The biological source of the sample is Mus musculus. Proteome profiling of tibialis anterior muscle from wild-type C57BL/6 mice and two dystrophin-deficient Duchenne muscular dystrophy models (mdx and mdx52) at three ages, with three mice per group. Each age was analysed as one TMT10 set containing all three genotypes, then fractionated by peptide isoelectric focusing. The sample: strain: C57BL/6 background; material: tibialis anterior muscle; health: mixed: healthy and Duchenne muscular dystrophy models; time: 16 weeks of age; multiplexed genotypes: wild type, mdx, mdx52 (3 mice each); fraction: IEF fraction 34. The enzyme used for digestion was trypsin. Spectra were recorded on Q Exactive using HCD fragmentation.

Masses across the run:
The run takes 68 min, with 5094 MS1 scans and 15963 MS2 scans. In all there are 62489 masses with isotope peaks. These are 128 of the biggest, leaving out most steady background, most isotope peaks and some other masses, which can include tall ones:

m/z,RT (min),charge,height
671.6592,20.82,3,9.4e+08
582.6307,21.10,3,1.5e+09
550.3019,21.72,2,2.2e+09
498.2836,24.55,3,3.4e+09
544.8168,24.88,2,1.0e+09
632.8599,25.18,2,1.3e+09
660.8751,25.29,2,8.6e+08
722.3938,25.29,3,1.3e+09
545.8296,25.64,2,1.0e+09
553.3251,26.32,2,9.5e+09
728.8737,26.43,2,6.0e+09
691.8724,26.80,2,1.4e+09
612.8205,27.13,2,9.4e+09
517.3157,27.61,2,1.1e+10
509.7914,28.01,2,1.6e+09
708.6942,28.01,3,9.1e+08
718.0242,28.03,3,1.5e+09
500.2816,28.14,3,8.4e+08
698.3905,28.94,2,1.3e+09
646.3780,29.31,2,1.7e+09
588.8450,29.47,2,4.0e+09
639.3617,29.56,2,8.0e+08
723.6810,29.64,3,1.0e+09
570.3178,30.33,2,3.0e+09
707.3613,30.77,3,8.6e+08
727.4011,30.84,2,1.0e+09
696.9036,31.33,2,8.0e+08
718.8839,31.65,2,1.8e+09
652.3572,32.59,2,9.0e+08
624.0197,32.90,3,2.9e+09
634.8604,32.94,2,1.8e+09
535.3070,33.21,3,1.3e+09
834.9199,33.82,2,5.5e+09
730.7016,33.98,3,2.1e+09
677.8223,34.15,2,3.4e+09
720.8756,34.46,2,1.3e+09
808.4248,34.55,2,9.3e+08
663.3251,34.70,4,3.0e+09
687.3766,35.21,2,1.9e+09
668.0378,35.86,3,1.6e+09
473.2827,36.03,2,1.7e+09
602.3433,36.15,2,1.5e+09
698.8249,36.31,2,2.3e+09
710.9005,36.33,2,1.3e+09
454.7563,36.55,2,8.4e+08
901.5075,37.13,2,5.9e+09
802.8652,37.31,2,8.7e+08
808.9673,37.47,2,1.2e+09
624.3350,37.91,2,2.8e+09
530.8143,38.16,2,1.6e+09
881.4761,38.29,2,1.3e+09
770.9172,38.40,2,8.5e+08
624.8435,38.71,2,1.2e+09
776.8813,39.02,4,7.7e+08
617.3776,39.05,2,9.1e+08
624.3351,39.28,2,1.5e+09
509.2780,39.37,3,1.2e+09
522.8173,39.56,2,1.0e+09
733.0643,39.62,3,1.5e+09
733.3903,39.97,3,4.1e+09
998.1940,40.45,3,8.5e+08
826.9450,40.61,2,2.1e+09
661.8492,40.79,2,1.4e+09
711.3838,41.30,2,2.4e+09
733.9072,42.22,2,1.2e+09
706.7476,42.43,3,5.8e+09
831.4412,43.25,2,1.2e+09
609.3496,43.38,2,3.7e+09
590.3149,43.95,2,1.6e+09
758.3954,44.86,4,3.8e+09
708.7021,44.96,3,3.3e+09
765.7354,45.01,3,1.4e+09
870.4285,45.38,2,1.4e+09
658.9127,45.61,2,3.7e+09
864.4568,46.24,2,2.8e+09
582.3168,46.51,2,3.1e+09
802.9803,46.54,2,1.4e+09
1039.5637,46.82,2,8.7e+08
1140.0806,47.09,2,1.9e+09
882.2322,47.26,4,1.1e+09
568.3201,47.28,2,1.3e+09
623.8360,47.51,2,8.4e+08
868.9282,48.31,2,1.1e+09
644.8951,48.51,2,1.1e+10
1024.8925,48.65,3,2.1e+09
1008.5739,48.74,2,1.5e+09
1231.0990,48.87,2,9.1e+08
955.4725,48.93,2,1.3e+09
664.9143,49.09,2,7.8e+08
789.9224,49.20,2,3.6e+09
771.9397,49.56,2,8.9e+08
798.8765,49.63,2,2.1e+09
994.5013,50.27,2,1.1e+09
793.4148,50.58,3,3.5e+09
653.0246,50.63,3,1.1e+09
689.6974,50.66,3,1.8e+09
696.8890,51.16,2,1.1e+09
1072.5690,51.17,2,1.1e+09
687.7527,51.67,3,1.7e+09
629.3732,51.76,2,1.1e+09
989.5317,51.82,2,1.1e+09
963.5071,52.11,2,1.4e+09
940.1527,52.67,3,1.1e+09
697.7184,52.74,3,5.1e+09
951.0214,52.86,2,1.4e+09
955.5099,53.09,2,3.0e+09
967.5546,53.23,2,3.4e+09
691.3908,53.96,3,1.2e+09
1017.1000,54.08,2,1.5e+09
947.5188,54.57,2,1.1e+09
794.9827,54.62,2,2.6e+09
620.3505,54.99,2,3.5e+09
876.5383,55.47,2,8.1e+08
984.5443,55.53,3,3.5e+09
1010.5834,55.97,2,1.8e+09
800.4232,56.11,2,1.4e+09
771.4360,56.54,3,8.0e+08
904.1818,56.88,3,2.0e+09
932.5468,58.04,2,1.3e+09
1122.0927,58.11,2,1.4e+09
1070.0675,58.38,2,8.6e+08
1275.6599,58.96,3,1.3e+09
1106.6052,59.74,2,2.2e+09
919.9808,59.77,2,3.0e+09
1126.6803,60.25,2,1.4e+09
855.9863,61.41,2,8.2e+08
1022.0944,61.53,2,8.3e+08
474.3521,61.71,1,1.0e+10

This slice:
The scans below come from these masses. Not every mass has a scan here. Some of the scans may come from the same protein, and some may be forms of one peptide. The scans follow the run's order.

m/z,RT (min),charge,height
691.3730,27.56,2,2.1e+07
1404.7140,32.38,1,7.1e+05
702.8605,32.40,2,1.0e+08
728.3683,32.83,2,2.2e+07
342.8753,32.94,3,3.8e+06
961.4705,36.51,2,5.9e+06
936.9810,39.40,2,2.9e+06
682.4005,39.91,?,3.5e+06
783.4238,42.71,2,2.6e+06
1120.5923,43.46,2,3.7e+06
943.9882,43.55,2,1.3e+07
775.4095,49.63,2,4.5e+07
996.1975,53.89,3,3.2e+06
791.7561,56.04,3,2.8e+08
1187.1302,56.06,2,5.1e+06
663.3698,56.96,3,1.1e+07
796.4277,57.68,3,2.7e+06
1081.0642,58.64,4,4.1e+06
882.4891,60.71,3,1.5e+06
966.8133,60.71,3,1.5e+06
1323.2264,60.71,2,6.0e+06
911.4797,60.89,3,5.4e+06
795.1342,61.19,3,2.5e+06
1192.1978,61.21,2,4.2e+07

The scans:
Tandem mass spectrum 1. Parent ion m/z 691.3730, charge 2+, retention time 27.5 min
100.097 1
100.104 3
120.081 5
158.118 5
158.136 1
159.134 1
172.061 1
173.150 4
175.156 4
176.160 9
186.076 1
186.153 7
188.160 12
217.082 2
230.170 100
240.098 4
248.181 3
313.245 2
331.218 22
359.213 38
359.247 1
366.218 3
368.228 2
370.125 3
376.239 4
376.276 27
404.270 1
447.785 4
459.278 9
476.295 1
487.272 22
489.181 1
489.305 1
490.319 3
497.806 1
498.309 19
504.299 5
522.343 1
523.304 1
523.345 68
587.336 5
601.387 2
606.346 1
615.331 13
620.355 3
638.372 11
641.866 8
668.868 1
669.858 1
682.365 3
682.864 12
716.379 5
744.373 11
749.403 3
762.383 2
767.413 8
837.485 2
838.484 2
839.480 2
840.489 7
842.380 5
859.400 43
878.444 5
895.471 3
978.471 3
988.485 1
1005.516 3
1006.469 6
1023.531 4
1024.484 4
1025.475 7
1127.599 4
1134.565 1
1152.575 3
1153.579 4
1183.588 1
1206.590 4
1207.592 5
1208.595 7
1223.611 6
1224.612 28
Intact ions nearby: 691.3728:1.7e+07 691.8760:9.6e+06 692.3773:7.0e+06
Matched peaks:
- Imm-F, 120.08
- tag ion, 230.17
- a1, 331.22
- b1, 359.21
- y1-NH3, 359.25
- y1, 376.28
- a2, 459.28
- b2, 487.27
- y2, 523.35
- a3, 587.34
- b3, 615.33
- y3-H2O, 620.36
- y3, 638.37
- precursor-H2O^2+, 682.37
- precursor-NH3^2+, 682.86
- a4, 716.38
- b4, 744.37
- y4-H2O, 749.40
- y4, 767.41
- b5-NH3, 842.38
- b5, 859.40
- y5-NH3, 878.44
- y5, 895.47
- a6, 978.47
- y6-H2O, 1005.52
- b6, 1006.47
- y6, 1023.53
Likeliest peptide: [+229.1629]-EQQEDFK[+229.1629] - firm

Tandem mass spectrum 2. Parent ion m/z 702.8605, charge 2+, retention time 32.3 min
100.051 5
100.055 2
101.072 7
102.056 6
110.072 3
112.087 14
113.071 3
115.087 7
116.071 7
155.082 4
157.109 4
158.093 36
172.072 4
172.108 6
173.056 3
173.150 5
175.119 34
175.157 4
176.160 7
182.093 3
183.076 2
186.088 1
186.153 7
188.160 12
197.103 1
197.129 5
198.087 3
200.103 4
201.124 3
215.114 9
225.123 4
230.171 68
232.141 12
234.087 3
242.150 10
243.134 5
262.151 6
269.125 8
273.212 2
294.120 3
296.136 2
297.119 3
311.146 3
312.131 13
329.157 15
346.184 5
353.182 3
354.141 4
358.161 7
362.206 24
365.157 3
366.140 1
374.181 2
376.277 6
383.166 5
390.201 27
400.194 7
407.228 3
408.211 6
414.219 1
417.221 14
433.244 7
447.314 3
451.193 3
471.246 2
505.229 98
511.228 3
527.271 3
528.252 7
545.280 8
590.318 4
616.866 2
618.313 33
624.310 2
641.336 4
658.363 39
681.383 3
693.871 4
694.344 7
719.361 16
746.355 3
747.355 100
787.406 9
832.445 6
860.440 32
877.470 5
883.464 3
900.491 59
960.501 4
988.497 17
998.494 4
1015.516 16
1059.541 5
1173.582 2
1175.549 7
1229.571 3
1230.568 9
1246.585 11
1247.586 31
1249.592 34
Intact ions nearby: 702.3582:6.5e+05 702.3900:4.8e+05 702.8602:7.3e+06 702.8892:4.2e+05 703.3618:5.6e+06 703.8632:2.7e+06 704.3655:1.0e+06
Matched peaks:
- Imm-Q, 101.07
- Imm-E, 102.06
- Imm-R-NH3, 112.09
- y1-H2O, 157.11
- y1-NH3, 158.09
- NG internal, 172.07
- QA-CO internal, 172.11
- y1, 175.12
- AN internal, 186.09
- QA internal, 200.10
- y2-NH3, 215.11
- LE-H2O internal, 225.12
- tag ion, 230.17
- y2, 232.14
- IQ internal, 242.15
- LE internal, 243.13
- y3-NH3, 329.16
- y3, 346.18
- DLE internal, 358.16
- a1, 362.21
- b1, 390.20
- y4-NH3, 400.19
- y4, 417.22
- DLEI internal, 471.25
- b2, 505.23
- y5-NH3, 528.25
- y5, 545.28
- a3, 590.32
- b3, 618.31
- y6-NH3, 641.34
- y6, 658.36
- precursor-NH3^2+, 694.34
- a4, 719.36
- b4, 747.36
- y7, 787.41
- a5, 832.45
- b5, 860.44
- y8-NH3, 883.46
- y8, 900.49
- a6, 960.50
- b6, 988.50
- y9-NH3, 998.49
- y9, 1015.52
- b7, 1059.54
- b8, 1173.58
Likeliest peptide: [+229.1629]-C[+57.0215]DLEIQANGR - firm

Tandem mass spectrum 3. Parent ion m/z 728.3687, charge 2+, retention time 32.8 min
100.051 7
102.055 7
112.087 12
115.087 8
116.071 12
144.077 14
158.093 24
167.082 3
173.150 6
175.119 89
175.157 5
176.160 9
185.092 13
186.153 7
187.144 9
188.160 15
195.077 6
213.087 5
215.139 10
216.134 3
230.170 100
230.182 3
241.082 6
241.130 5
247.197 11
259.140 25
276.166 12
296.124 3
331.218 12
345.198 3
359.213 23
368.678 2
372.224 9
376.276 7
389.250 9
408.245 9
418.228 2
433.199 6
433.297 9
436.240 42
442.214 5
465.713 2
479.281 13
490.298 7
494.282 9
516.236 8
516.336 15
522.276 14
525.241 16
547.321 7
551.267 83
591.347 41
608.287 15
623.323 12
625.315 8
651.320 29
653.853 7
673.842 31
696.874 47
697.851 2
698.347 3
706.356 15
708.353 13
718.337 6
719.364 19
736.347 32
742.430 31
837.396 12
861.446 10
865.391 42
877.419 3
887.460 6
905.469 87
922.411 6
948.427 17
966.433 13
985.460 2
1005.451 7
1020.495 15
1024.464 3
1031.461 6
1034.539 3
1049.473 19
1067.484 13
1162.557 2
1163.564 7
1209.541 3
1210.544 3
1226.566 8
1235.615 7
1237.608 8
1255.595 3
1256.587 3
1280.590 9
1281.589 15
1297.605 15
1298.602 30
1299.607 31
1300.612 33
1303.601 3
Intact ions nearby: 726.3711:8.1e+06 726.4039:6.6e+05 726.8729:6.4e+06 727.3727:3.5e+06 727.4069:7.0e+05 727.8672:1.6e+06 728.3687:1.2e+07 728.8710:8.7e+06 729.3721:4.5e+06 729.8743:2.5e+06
Matched peaks:
- Imm-E, 102.06
- Imm-R-NH3, 112.09
- y1-NH3, 158.09
- y1, 175.12
- tag ion, 230.17
- y2-NH3, 259.14
- y2, 276.17
- b1, 345.20
- y3-NH3, 372.22
- y3, 389.25
- y7^2+, 442.21
- y4, 490.30
- y5, 591.35
- precursor-H2O^2+, 719.36
- b5, 865.39
- b6-H2O, 948.43
- b6, 966.43
- b7-H2O, 1049.47
- b7, 1067.48
- b8-H2O, 1162.56
Likeliest peptide: [+229.1629]-DVEEM[+31.9898]TTLTR - good

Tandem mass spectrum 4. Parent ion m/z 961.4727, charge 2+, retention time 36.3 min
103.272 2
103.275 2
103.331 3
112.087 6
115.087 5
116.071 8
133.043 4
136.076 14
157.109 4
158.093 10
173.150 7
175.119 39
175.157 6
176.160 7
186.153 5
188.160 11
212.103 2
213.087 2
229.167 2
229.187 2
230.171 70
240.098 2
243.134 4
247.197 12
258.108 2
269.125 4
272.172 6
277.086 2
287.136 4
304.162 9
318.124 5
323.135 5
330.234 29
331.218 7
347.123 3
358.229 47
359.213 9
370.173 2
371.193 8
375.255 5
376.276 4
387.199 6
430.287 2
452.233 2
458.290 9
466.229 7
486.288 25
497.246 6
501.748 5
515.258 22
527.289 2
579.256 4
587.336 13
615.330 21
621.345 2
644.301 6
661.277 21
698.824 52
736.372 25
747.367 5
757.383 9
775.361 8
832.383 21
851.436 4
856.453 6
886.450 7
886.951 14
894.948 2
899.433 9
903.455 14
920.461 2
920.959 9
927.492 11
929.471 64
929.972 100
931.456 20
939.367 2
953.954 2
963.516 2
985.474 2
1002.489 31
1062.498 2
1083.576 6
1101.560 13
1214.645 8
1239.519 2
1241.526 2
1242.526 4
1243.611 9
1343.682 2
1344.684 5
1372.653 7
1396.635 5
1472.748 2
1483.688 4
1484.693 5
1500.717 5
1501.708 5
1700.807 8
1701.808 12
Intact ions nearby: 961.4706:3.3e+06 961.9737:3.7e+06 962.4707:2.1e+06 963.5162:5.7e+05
Matched peaks:
- Imm-R-NH3, 112.09
- Imm-C(cam), 133.04
- y1-H2O, 157.11
- y1-NH3, 158.09
- y1, 175.12
- tag ion, 230.17
- y2-NH3, 287.14
- y2, 304.16
- a1, 330.23
- b1, 358.23
- LEQ internal, 371.19
- y3-CH4SO, 387.20
- a2, 458.29
- b2, 486.29
- y4-CH4SO, 515.26
- y4, 579.26
- a3, 587.34
- b3, 615.33
- y5-CH4SO, 644.30
- a4, 747.37
- y6-CH4SO, 757.38
- b4, 775.36
- b5, 832.38
- y7-CH4SO, 856.45
- a6, 903.46
- y8-CH4SO, 927.49
- precursor-CH4SO^2+, 929.47
- precursor-CH4SO^2+ isotope, 929.97
- b6, 931.46
- b7, 1002.49
- y10-CH4SO, 1083.58
- b8, 1101.56
- b9, 1214.65
- y11-CH4SO, 1243.61
- b10, 1343.68
- y12-CH4SO, 1372.65
- y13-CH4SO, 1500.72
- y13-CH4SO isotope, 1501.71
Likeliest peptide: [+229.1629]-QQEC[+57.0215]GVAVLEQM[+15.9949]ER - firm

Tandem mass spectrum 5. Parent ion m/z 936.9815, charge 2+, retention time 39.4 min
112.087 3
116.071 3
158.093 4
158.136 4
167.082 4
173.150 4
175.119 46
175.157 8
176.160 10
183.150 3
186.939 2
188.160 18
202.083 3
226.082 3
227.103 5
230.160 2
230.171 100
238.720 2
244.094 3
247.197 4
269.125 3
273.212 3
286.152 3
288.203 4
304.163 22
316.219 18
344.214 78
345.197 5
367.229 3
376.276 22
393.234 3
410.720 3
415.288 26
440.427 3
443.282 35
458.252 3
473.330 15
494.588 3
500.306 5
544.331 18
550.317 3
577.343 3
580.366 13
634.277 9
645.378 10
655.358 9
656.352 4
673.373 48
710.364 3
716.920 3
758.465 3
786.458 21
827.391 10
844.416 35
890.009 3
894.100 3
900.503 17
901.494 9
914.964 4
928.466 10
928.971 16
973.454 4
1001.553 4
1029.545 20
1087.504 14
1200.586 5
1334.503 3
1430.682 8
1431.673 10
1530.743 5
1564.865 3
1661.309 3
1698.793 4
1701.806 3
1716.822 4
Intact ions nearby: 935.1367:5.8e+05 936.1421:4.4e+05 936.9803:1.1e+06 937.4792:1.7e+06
Matched peaks:
- Imm-R-NH3, 112.09
- y1-NH3, 158.09
- y1, 175.12
- SN internal, 202.08
- NE-H2O internal, 226.08
- EP internal, 227.10
- tag ion, 230.17
- NE internal, 244.09
- y2-H2O, 286.15
- y2, 304.16
- a1, 316.22
- b1, 344.21
- a2, 415.29
- b2, 443.28
- b3, 544.33
- y5, 634.28
- a4, 645.38
- b4-H2O, 655.36
- b4-NH3, 656.35
- b4, 673.37
- a5, 758.47
- b5, 786.46
- y7-NH3, 827.39
- y7, 844.42
- b6, 900.50
- precursor-NH3^2+, 928.47
- precursor-NH3^2+ isotope, 928.97
- y8, 973.45
- a7, 1001.55
- b7, 1029.55
- y9, 1087.50
- y10, 1200.59
- y12, 1430.68
Likeliest peptide: [+229.1629]-NVTELNEPLSNEER - firm

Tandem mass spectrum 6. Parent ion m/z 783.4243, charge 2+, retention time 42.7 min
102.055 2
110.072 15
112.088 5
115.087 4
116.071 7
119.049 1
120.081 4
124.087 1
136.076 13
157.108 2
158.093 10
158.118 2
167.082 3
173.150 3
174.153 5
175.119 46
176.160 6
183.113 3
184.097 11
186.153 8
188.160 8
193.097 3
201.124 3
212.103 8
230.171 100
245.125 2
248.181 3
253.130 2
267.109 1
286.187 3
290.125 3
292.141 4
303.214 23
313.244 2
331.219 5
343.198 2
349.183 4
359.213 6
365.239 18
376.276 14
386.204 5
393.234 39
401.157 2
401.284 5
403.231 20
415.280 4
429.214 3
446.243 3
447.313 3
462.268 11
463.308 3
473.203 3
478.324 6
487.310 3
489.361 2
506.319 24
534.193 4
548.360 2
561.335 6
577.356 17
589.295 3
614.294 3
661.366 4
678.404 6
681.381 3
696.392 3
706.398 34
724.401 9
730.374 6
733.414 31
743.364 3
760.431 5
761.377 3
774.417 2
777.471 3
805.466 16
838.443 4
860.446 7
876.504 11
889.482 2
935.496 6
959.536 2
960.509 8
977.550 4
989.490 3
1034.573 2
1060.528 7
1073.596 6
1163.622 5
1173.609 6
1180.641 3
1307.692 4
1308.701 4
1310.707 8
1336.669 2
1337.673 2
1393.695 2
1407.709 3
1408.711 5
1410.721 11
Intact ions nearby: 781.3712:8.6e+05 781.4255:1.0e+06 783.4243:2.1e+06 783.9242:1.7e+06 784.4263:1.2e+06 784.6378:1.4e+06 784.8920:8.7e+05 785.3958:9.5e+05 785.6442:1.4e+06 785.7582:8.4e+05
Matched peaks:
- Imm-E, 102.06
- Imm-R-NH3, 112.09
- Imm-Y, 136.08
- y1-H2O, 157.11
- y1-NH3, 158.09
- y1, 175.12
- tag ion, 230.17
- a1, 365.24
- y2-NH3, 386.20
- b1, 393.23
- y2, 403.23
- a2, 478.32
- b2, 506.32
- b3, 577.36
- y4, 589.30
- a4, 678.40
- b4, 706.40
- y6-H2O, 743.36
- y6, 761.38
- precursor-H2O^2+, 774.42
- a5, 777.47
- b5, 805.47
- y7, 860.45
- b6, 876.50
- b7-H2O, 959.54
- b7, 977.55
- y8, 989.49
- b8, 1034.57
- y9, 1060.53
- b9, 1163.62
- y10, 1173.61
Likeliest peptide: [+229.1629]-YLAEVATGEK[+100.0160]R - good

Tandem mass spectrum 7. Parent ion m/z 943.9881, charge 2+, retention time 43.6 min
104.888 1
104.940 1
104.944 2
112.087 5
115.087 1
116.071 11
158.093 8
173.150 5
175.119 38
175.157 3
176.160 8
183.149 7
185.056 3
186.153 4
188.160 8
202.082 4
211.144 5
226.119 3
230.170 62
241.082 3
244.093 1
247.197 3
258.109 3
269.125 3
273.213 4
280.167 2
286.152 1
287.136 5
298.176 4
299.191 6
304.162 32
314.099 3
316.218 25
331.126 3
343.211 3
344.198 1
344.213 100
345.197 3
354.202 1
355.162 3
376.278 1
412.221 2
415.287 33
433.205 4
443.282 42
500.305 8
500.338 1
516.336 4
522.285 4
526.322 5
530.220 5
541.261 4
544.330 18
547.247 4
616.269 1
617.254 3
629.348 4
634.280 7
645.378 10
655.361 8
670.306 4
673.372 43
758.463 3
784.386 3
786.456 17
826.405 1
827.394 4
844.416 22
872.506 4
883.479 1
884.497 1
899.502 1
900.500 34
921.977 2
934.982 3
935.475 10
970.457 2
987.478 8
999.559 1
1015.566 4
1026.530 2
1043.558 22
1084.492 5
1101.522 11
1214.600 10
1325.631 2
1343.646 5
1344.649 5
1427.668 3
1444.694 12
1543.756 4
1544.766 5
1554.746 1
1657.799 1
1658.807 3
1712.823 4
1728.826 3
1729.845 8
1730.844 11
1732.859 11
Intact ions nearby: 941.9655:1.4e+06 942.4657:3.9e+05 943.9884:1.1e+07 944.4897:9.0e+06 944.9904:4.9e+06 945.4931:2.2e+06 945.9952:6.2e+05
Relative to scan 5, the neutral mass is about 14.01 Da heavier. Shared peaks include scan 5's b3, b4, b5, b6, y1, y2, y5 and y7. Moved by the same mass: scan 5's b7 to 1043.56, y8 to 987.48, y9 to 1101.52, y10 to 1214.60, y12 to 1444.69.
Matched peaks:
- Imm-R-NH3, 112.09
- y1-NH3, 158.09
- y1, 175.12
- PL-CO internal, 183.15
- SN internal, 202.08
- PL internal, 211.14
- tag ion, 230.17
- NE internal, 244.09
- NE[+14.0157] internal, 258.11
- PLS-H2O internal, 280.17
- y2-H2O, 286.15
- y2-NH3, 287.14
- PLS internal, 298.18
- y2, 304.16
- a1, 316.22
- SNE internal, 331.13
- b1, 344.21
- E[+14.0157]PL internal, 354.20
- NE[+14.0157]P internal, 355.16
- PLSN internal, 412.22
- a2, 415.29
- y3, 433.21
- b2, 443.28
- a3, 516.34
- b3-H2O, 526.32
- y4-NH3, 530.22
- PLSNE internal, 541.26
- b3, 544.33
- y4, 547.25
- y5-H2O, 616.27
- y5-NH3, 617.25
- y5, 634.28
- a4, 645.38
- b4-H2O, 655.36
- PLSNEE internal, 670.31
- b4, 673.37
- a5, 758.46
- b5, 786.46
- y7-H2O, 826.41
- y7-NH3, 827.39
- y7, 844.42
- a6, 872.51
- b6-NH3, 883.48
- b6, 900.50
- precursor-H2O^2+, 934.98
- precursor-NH3^2+, 935.48
- y8-NH3, 970.46
- y8, 987.48
- a7, 1015.57
- b7-NH3, 1026.53
- b7, 1043.56
- y9-NH3, 1084.49
- y9, 1101.52
- y10, 1214.60
- y11-H2O, 1325.63
- y11, 1343.65
- y11 isotope, 1344.65
- y12-NH3, 1427.67
- y12, 1444.69
- y13, 1543.76
- y13 isotope, 1544.77
Likeliest peptide: [+229.1629]-NVTELNE[+14.0157]PLSNEER - good

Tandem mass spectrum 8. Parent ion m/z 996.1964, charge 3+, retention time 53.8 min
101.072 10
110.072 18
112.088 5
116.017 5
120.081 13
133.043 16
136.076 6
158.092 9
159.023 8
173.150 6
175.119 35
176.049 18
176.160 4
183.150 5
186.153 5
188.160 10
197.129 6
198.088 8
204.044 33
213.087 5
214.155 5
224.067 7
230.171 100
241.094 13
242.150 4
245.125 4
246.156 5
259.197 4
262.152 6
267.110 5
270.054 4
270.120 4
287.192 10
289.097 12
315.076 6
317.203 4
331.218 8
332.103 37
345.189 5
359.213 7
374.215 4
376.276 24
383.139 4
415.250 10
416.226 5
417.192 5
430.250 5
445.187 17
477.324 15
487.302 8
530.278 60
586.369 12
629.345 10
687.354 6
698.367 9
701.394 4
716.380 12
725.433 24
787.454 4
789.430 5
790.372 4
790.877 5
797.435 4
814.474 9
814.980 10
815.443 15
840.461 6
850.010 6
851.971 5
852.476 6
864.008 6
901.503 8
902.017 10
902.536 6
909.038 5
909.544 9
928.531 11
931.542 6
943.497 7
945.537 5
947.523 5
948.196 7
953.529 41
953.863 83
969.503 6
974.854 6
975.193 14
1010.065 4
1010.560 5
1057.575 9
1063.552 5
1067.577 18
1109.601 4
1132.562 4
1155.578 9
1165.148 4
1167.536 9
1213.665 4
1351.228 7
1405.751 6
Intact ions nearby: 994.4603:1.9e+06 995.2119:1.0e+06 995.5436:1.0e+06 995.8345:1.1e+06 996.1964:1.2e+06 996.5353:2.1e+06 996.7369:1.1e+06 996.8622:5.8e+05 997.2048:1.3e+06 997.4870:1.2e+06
Matched peaks:
- Imm-Q, 101.07
- Imm-R-NH3, 112.09
- Imm-Y, 136.08
- y1-NH3, 158.09
- y1, 175.12
- tag ion, 230.17
- y2-NH3, 245.13
- a1, 259.20
- y2, 262.15
- b1, 287.19
- y6-NH3^2+, 345.19
- b2, 415.25
- y4-CH4SO, 416.23
- b3, 530.28
- b4, 629.35
- b5-H2O, 698.37
- b5, 716.38
- a6, 787.45
- y7-CH4SO, 789.43
- b6-H2O, 797.44
- b12^2+, 814.47
- b12^2+ isotope, 814.98
- b6, 815.44
- b13^2+, 864.01
- b7, 928.53
- b14^2+, 945.54
- b15^2+, 1010.07
- b15^2+ isotope, 1010.56
- b8, 1057.58
- b16^2+, 1067.58
- b10, 1213.67
Likeliest peptide: [+229.1629]-GQDVSVLEVGGK[+229.1629]VYEDM[+15.9949]ILAM[+15.9949]SR - firm

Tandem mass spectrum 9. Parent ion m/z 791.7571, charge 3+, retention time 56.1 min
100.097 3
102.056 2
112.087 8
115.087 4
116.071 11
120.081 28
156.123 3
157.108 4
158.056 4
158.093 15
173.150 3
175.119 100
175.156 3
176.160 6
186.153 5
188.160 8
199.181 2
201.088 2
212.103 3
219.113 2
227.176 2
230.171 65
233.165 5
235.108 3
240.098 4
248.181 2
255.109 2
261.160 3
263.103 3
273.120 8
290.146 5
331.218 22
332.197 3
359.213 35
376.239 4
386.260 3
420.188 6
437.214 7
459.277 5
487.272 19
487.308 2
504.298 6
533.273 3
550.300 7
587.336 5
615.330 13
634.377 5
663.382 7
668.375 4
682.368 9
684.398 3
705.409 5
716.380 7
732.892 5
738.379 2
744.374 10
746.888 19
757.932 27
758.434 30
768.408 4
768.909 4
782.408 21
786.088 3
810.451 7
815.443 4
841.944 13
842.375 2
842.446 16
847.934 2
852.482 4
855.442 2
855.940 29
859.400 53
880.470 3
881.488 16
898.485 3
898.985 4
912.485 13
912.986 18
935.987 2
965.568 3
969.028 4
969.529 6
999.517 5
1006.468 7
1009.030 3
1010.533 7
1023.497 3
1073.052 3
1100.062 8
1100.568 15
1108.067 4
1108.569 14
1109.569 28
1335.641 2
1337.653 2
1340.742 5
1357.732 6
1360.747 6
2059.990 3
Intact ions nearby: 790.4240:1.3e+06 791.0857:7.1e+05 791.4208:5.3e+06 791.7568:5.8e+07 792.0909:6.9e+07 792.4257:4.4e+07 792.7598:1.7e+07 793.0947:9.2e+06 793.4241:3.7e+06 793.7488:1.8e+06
Against scan 1, the neutral mass is about 991.52 Da heavier. Shared peaks include scan 1's b1, b2, b3, b4, b5 and b6.
Matched peaks:
- Imm-E, 102.06
- Imm-R-NH3, 112.09
- Imm-F, 120.08
- y1-H2O, 157.11
- y1-NH3, 158.09
- y1, 175.12
- LL-CO internal, 199.18
- EA internal, 201.09
- y3^2+, 219.11
- LL internal, 227.18
- tag ion, 230.17
- FL-CO internal, 233.17
- DF-CO internal, 235.11
- FL internal, 261.16
- DF internal, 263.10
- y2-NH3, 273.12
- y2, 290.15
- a1, 331.22
- y5^2+, 332.20
- b1, 359.21
- y3-NH3, 420.19
- y3, 437.21
- a2, 459.28
- b2, 487.27
- K[+229.1629]E internal, 487.31
- y4-NH3, 533.27
- y4, 550.30
- a3, 587.34
- b3, 615.33
- FK[+229.1629]E internal, 634.38
- y5, 663.38
- b7^2+, 682.37
- y9^2+, 684.40
- FK[+229.1629]EA internal, 705.41
- a4, 716.38
- b8-NH3^2+, 738.38
- b4, 744.37
- b8^2+, 746.89
- y10^2+, 757.93
- y10^2+ isotope, 758.43
- b9^2+, 782.41
- y6, 810.45
- y11^2+, 815.44
- b5-NH3, 842.38
- b10^2+, 855.94
- b5, 859.40
- y7, 881.49
- b11^2+, 912.49
- b11^2+ isotope, 912.99
- b12^2+, 969.03
- b12^2+ isotope, 969.53
- y14-NH3^2+, 999.52
- b6, 1006.47
- y8, 1010.53
Likeliest peptide: [+229.1629]-EQQEDFK[+229.1629]EAFLLFDR - firm

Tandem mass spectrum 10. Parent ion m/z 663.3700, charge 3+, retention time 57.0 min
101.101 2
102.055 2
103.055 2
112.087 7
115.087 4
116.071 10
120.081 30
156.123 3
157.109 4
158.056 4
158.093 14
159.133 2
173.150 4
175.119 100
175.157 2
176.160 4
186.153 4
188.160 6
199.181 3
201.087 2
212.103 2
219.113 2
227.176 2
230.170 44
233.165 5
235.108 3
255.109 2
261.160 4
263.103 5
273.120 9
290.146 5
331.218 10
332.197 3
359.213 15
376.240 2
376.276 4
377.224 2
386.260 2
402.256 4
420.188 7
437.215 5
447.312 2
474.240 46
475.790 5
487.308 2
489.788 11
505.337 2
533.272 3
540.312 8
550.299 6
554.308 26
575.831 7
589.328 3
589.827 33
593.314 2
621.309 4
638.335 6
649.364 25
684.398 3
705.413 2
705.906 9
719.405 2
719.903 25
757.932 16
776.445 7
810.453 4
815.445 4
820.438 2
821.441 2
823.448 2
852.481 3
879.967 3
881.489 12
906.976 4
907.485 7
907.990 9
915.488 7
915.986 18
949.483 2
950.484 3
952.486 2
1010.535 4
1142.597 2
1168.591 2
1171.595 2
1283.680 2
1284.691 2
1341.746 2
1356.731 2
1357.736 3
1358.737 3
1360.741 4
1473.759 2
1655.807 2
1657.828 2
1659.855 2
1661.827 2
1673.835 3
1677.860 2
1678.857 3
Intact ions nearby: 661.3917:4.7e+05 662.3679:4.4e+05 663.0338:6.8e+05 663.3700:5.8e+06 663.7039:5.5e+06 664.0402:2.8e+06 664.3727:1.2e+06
Compared with scan 9, this peptide measures about 385.16 Da lighter. Recurring here: scan 9's y4, y5^2+, y6, y7, y8, y9^2+, y10^2+ and y11^2+. Shifted by that mass, divided by the ion's charge: that scan's b5 to 474.24 (b2 here), b6 to 621.31 (b3 here), b7^2+ to 489.79 (b4^2+ here), b8^2+ to 554.31 (b5^2+ here), b9^2+ to 589.83 (b6^2+ here).
Matched peaks:
- Imm-E, 102.06
- Imm-R-NH3, 112.09
- Imm-F, 120.08
- y1-H2O, 157.11
- y1-NH3, 158.09
- y1, 175.12
- LL-CO internal, 199.18
- EA internal, 201.09
- y3^2+, 219.11
- LL internal, 227.18
- tag ion, 230.17
- FL-CO internal, 233.17
- DF-CO internal, 235.11
- FL internal, 261.16
- DF internal, 263.10
- y2-NH3, 273.12
- y2, 290.15
- a1, 331.22
- y5^2+, 332.20
- b1, 359.21
- y3-NH3, 420.19
- y3, 437.22
- b2, 474.24
- K[+229.1629]E internal, 487.31
- b4^2+, 489.79
- FK[+229.1629] internal, 505.34
- y4-NH3, 533.27
- y4, 550.30
- b5^2+, 554.31
- b6^2+, 589.83
- a3, 593.31
- b3, 621.31
- y9^2+, 684.40
- FK[+229.1629]EA internal, 705.41
- b8^2+, 719.90
- y10^2+, 757.93
- b9^2+, 776.45
- y6, 810.45
- y11^2+, 815.45
- y7, 881.49
- b11^2+, 907.49
- b11^2+ isotope, 907.99
- y8, 1010.54
Likeliest peptide: [+229.1629]-EDFK[+229.1629]EAFLLFDR - firm

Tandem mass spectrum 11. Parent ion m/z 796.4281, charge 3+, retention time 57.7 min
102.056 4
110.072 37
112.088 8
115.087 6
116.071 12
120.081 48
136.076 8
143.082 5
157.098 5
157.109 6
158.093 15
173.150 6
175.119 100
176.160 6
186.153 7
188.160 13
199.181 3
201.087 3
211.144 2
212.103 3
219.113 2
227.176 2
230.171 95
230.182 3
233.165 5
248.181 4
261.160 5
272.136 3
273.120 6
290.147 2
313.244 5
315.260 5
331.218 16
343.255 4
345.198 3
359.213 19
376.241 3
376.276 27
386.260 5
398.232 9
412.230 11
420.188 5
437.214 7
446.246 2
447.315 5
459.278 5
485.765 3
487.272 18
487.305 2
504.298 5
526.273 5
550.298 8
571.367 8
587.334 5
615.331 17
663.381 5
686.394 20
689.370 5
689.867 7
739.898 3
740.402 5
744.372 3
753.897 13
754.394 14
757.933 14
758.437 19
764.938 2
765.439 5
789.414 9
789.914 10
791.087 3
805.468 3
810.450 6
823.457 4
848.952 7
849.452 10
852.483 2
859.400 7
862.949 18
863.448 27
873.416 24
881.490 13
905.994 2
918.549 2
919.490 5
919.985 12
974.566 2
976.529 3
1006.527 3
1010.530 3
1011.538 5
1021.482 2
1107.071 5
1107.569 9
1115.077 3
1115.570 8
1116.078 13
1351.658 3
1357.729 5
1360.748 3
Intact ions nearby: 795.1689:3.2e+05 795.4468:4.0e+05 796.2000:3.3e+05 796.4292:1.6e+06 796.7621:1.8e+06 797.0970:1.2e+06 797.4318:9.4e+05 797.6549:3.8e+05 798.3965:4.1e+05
Matched peaks: none
Likeliest peptide: none found

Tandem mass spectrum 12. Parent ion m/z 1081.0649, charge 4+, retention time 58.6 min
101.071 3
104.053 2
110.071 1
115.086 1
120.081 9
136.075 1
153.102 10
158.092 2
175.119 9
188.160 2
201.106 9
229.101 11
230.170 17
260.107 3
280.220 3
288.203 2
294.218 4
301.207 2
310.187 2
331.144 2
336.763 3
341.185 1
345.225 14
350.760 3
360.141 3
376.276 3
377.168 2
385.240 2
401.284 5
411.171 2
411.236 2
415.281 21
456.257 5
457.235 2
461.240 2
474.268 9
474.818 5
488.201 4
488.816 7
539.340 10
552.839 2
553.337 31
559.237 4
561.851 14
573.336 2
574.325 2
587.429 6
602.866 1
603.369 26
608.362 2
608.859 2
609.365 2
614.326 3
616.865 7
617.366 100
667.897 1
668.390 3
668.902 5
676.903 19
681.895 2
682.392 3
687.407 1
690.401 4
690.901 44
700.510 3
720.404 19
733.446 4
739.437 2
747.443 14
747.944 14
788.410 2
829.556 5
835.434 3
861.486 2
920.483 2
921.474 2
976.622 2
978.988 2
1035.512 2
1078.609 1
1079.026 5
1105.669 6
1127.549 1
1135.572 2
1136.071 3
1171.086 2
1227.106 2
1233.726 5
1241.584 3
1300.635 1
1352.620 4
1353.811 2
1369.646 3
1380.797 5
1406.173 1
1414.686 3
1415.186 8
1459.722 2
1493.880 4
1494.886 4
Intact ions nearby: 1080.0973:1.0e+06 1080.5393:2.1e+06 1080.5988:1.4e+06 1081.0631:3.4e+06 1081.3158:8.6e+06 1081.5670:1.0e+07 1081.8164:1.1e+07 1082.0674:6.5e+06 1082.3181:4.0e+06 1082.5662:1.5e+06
Matched peaks:
- Imm-Q, 101.07
- Imm-M, 104.05
- Imm-F, 120.08
- Imm-Y, 136.08
- y1-NH3, 158.09
- y1, 175.12
- PM-CO internal, 201.11
- PM internal, 229.10
- tag ion, 230.17
- MQ internal, 260.11
- y2, 288.20
- b1^2+, 294.22
- MQA internal, 331.14
- y3, 345.23
- b2^2+, 350.76
- PMM internal, 360.14
- b3^2+, 415.28
- y4-H2O, 456.26
- y4, 474.27
- PMMQ internal, 488.20
- b4^2+, 488.82
- b5^2+, 553.34
- PMMQA internal, 559.24
- y5, 573.34
- b1, 587.43
- b6-H2O^2+, 608.36
- b6-NH3^2+, 608.86
- b6-NH3^2+ isotope, 609.37
- b6^2+, 617.37
- b7-H2O^2+, 681.90
- b7-NH3^2+, 682.39
- b7^2+, 690.90
- b2, 700.51
- y6, 720.40
- b8^2+, 747.44
- b8^2+ isotope, 747.94
- b3, 829.56
- y7, 835.43
- b10^2+, 861.49
- y14^2+, 921.47
- b4, 976.62
- y16^2+, 1035.51
- y17^2+, 1079.03
- b5, 1105.67
- y18^2+, 1135.57
- y18^2+ isotope, 1136.07
- y19^2+, 1171.09
- b6, 1233.73
- y11, 1241.58
- y21^2+, 1300.64
- y12-NH3, 1352.62
- y12, 1369.65
- b7, 1380.80
- y23-NH3^2+, 1406.17
- y23^2+, 1414.69
- y23^2+ isotope, 1415.19
- b8, 1493.88
- b8 isotope, 1494.89
Likeliest peptide: [+229.1629]-K[+229.1629]IEFEQFLPMMQAISNNK[+229.1629]DQGGYEDFVEGLR - firm

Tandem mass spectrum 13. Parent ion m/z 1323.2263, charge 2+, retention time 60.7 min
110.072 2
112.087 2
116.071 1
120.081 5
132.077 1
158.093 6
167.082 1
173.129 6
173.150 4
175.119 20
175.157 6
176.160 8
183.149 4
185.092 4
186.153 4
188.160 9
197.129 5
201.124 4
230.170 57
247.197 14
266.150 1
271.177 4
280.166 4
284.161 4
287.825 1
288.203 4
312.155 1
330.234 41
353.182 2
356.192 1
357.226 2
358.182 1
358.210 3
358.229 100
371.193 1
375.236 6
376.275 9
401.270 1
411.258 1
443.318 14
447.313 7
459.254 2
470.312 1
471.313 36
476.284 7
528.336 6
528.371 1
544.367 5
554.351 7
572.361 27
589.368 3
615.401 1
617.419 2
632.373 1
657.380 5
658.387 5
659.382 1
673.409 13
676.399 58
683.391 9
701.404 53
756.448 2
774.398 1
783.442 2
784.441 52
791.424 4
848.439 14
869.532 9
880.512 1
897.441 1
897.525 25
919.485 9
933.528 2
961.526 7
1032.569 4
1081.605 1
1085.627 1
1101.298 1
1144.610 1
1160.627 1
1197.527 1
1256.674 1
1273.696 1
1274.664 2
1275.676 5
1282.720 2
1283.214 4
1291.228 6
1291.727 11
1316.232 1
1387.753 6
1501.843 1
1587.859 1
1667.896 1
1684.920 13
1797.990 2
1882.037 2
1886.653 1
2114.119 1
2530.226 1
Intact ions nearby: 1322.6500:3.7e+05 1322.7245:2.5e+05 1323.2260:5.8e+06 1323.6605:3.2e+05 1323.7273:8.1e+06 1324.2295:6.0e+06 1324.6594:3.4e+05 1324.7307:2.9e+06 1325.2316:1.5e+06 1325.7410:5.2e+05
Matched peaks:
- Imm-R-NH3, 112.09
- y1-NH3, 158.09
- PS-H2O internal, 167.08
- SI-CO internal, 173.13
- y1, 175.12
- PS internal, 185.09
- SI internal, 201.12
- tag ion, 230.17
- y2-NH3, 271.18
- y2, 288.20
- a1, 330.23
- LNQ internal, 356.19
- y3-H2O, 357.23
- M[+15.9949]LP internal, 358.18
- y3-NH3, 358.21
- b1, 358.23
- y3, 375.24
- LPSI internal, 411.26
- a2, 443.32
- y4-NH3, 459.25
- b2, 471.31
- y4, 476.28
- a3, 544.37
- b3-H2O, 554.35
- b3, 572.36
- y5, 589.37
- y6-H2O, 658.39
- a4, 673.41
- y6, 676.40
- b4-H2O, 683.39
- b4, 701.40
- y7-NH3, 774.40
- b5-CH4SO, 784.44
- y7, 791.42
- b5, 848.44
- b6-CH4SO, 897.53
- y9, 919.49
- a6, 933.53
- b6, 961.53
- y10, 1032.57
- b8-CH4SO, 1081.61
- y21^2+, 1144.61
- y11, 1160.63
- y12, 1274.66
- precursor-CH4SO^2+, 1291.23
- precursor-CH4SO^2+ isotope, 1291.73
- y13, 1387.75
- y15, 1587.86
- y16-NH3, 1667.90
- y16, 1684.92
Likeliest peptide: [+229.1629]-QLTEM[+15.9949]LPSILNQLGADSLTSLR - firm

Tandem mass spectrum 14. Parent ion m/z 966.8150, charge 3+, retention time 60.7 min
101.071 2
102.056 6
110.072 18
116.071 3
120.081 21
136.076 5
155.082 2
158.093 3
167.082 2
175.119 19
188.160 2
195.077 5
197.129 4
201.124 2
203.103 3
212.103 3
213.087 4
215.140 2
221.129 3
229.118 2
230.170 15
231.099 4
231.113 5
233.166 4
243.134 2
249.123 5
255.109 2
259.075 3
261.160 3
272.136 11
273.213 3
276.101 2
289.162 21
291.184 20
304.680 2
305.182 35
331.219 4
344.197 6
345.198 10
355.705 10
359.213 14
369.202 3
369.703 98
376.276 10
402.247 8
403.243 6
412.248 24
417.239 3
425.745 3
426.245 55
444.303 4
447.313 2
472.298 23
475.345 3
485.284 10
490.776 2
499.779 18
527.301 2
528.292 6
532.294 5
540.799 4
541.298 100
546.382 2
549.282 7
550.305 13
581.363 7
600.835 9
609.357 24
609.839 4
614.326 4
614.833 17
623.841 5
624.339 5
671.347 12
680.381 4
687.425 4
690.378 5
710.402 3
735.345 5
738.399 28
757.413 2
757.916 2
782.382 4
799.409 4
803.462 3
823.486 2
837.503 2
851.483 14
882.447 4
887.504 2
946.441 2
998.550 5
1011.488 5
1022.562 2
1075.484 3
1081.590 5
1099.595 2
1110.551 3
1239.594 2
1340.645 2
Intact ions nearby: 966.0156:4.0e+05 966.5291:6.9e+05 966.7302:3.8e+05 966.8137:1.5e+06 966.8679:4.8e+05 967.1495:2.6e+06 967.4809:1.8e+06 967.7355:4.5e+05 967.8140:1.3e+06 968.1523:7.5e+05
Matched peaks:
- Imm-Q, 101.07
- Imm-E, 102.06
- Imm-H, 110.07
- Imm-F, 120.08
- y1-NH3, 158.09
- y1, 175.12
- EV-CO internal, 201.12
- TE-CO internal, 203.10
- TE-H2O internal, 213.09
- EI-CO internal, 215.14
- FT-CO internal, 221.13
- EV internal, 229.12
- tag ion, 230.17
- TE internal, 231.10
- FT-H2O internal, 231.11
- IF-CO internal, 233.17
- EI internal, 243.13
- FT internal, 249.12
- IF internal, 261.16
- y2-NH3, 272.14
- M[+15.9949]Q internal, 276.10
- y2, 289.16
- b3^2+, 305.18
- a1, 331.22
- b1, 359.21
- b4^2+, 369.70
- y3, 402.25
- b5-H2O^2+, 417.24
- b5^2+, 426.25
- a2, 444.30
- b2, 472.30
- y4-CH4SO, 485.28
- b6-H2O^2+, 490.78
- b6^2+, 499.78
- b7-H2O^2+, 541.30
- y4, 549.28
- b7^2+, 550.31
- a3, 581.36
- b3, 609.36
- y5-CH4SO, 614.33
- b8-H2O^2+, 614.83
- b8^2+, 623.84
- b8^2+ isotope, 624.34
- y6-CH4SO, 671.35
- b9^2+, 680.38
- a4, 710.40
- y6, 735.35
- b4, 738.40
- b11-H2O^2+, 757.41
- b11-H2O^2+ isotope, 757.92
- y7-CH4SO, 799.41
- a5, 823.49
- b5, 851.48
- y8-CH4SO, 946.44
- b6, 998.55
- y9-CH4SO, 1075.48
- b7-H2O, 1081.59
- b7, 1099.60
Likeliest peptide: [+229.1629]-ELHEIFTFLATEVEM[+15.9949]QGEM[+15.9949]INR - firm

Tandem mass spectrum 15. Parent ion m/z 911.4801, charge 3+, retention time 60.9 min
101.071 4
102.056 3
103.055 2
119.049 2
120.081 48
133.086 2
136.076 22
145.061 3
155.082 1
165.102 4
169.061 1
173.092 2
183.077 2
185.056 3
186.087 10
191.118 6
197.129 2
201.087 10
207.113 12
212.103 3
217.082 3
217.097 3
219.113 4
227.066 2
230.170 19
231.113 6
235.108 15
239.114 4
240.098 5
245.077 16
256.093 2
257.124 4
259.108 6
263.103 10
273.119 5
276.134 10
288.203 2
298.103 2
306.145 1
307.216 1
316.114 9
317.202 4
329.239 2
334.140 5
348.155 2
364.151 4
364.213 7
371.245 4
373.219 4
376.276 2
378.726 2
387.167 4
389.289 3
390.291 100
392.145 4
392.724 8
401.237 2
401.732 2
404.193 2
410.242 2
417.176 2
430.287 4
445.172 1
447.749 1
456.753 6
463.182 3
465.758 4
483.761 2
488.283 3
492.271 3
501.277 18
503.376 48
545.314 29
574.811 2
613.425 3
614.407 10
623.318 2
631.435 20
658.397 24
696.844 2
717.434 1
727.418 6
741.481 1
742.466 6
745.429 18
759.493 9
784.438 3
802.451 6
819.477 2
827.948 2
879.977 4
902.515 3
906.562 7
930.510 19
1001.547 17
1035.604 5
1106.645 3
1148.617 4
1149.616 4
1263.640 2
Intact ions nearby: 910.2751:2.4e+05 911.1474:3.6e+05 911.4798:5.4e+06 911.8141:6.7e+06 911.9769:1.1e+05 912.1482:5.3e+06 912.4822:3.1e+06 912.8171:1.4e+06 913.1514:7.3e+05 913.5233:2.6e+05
Matched peaks: none
Likeliest peptide: no peptide assigned

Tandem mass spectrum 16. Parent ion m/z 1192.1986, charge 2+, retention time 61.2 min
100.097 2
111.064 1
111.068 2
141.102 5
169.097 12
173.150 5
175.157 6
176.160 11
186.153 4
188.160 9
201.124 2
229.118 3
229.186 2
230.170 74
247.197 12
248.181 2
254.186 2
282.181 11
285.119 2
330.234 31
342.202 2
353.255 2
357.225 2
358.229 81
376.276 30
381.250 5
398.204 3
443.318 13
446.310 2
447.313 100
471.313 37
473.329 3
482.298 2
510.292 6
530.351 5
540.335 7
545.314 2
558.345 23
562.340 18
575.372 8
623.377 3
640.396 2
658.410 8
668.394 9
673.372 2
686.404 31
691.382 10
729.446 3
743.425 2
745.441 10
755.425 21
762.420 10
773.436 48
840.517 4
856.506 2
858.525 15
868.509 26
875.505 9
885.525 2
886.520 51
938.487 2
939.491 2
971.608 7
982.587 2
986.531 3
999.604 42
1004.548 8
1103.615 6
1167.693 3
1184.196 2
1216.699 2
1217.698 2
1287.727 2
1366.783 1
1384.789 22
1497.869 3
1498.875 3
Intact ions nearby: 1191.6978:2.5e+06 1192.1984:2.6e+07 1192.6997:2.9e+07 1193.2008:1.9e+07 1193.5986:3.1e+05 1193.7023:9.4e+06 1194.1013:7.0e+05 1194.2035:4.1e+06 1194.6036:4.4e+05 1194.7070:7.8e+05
Matched peaks:
- PA-CO internal, 141.10
- PA internal, 169.10
- LS internal, 201.12
- VE internal, 229.12
- tag ion, 230.17
- LPA internal, 282.18
- a1, 330.23
- IVE internal, 342.20
- b1, 358.23
- y1, 376.28
- PAIV internal, 381.25
- a2, 443.32
- y2, 447.31
- b2, 471.31
- PAIVE internal, 510.29
- a3, 530.35
- b3-H2O, 540.34
- y3-NH3, 545.31
- b3, 558.35
- y3, 562.34
- PAIVEL internal, 623.38
- a4, 658.41
- b4-H2O, 668.39
- y4-H2O, 673.37
- b4, 686.40
- y4, 691.38
- a5, 745.44
- b5-H2O, 755.43
- y5, 762.42
- b5, 773.44
- a6, 858.53
- b6-H2O, 868.51
- y6, 875.51
- b6, 886.52
- a7, 971.61
- y7-H2O, 986.53
- b7, 999.60
- y7, 1004.55
- y8, 1103.62
- b9, 1167.69
- y9, 1216.70
- y9 isotope, 1217.70
- y10, 1287.73
- y11-H2O, 1366.78
- y11, 1384.79
- y12, 1497.87
- y12 isotope, 1498.88
Likeliest peptide: [+229.1629]-QLSQSLLPAIVELAEDAK[+229.1629] - firm

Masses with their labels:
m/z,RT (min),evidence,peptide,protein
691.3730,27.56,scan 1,[+229.1629]-EQQEDFK[+229.1629],Myl1
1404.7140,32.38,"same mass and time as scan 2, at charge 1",[+229.1629]-C[+57.0215]DLEIQANGR,Tgm2
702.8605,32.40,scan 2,[+229.1629]-C[+57.0215]DLEIQANGR,Tgm2
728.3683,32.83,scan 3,[+229.1629]-DVEEM[+31.9898]TTLTR,Vcan
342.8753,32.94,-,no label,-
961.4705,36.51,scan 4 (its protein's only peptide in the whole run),[+229.1629]-QQEC[+57.0215]GVAVLEQM[+15.9949]ER,Ecsit (rests on one peptide)
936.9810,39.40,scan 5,[+229.1629]-NVTELNEPLSNEER,Ywhag
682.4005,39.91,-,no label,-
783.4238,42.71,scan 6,[+229.1629]-YLAEVATGEK[+100.0160]R,Ywhag
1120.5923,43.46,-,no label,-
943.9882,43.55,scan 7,[+229.1629]-NVTELNE[+14.0157]PLSNEER,Ywhag
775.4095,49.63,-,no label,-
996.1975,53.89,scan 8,[+229.1629]-GQDVSVLEVGGK[+229.1629]VYEDM[+15.9949]ILAM[+15.9949]SR,Myom2
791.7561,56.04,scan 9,[+229.1629]-EQQEDFK[+229.1629]EAFLLFDR,Myl1
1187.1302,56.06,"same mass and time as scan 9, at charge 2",[+229.1629]-EQQEDFK[+229.1629]EAFLLFDR,Myl1
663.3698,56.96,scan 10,[+229.1629]-EDFK[+229.1629]EAFLLFDR,Myl1
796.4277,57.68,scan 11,no label,-
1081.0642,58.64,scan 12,[+229.1629]-K[+229.1629]IEFEQFLPMMQAISNNK[+229.1629]DQGGYEDFVEGLR,Myl1
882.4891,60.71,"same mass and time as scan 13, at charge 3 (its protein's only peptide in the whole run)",[+229.1629]-QLTEM[+15.9949]LPSILNQLGADSLTSLR,Btf3 (rests on one peptide)
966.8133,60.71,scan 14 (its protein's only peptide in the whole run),[+229.1629]-ELHEIFTFLATEVEM[+15.9949]QGEM[+15.9949]INR,Stx4 (rests on one peptide)
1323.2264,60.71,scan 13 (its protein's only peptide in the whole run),[+229.1629]-QLTEM[+15.9949]LPSILNQLGADSLTSLR,Btf3 (rests on one peptide)
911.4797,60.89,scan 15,no label,-
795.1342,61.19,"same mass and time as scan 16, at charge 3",[+229.1629]-QLSQSLLPAIVELAEDAK[+229.1629],Ppp2r1a (or a close relative)
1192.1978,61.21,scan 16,[+229.1629]-QLSQSLLPAIVELAEDAK[+229.1629],Ppp2r1a (or a close relative)

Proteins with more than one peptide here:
- Scans 1, 9, 10 and 12: 4 peptides of Myosin light chain 1/3, skeletal muscle isoform (Myl1, P05977). These scans cover residues 44-58 and 101-131 of its 188 residues.
- Scans 5, 6 and 7: 2 peptides of 14-3-3 protein gamma (Ywhag, P61982). These scans cover residues 29-42 and 133-143 of its 247 residues.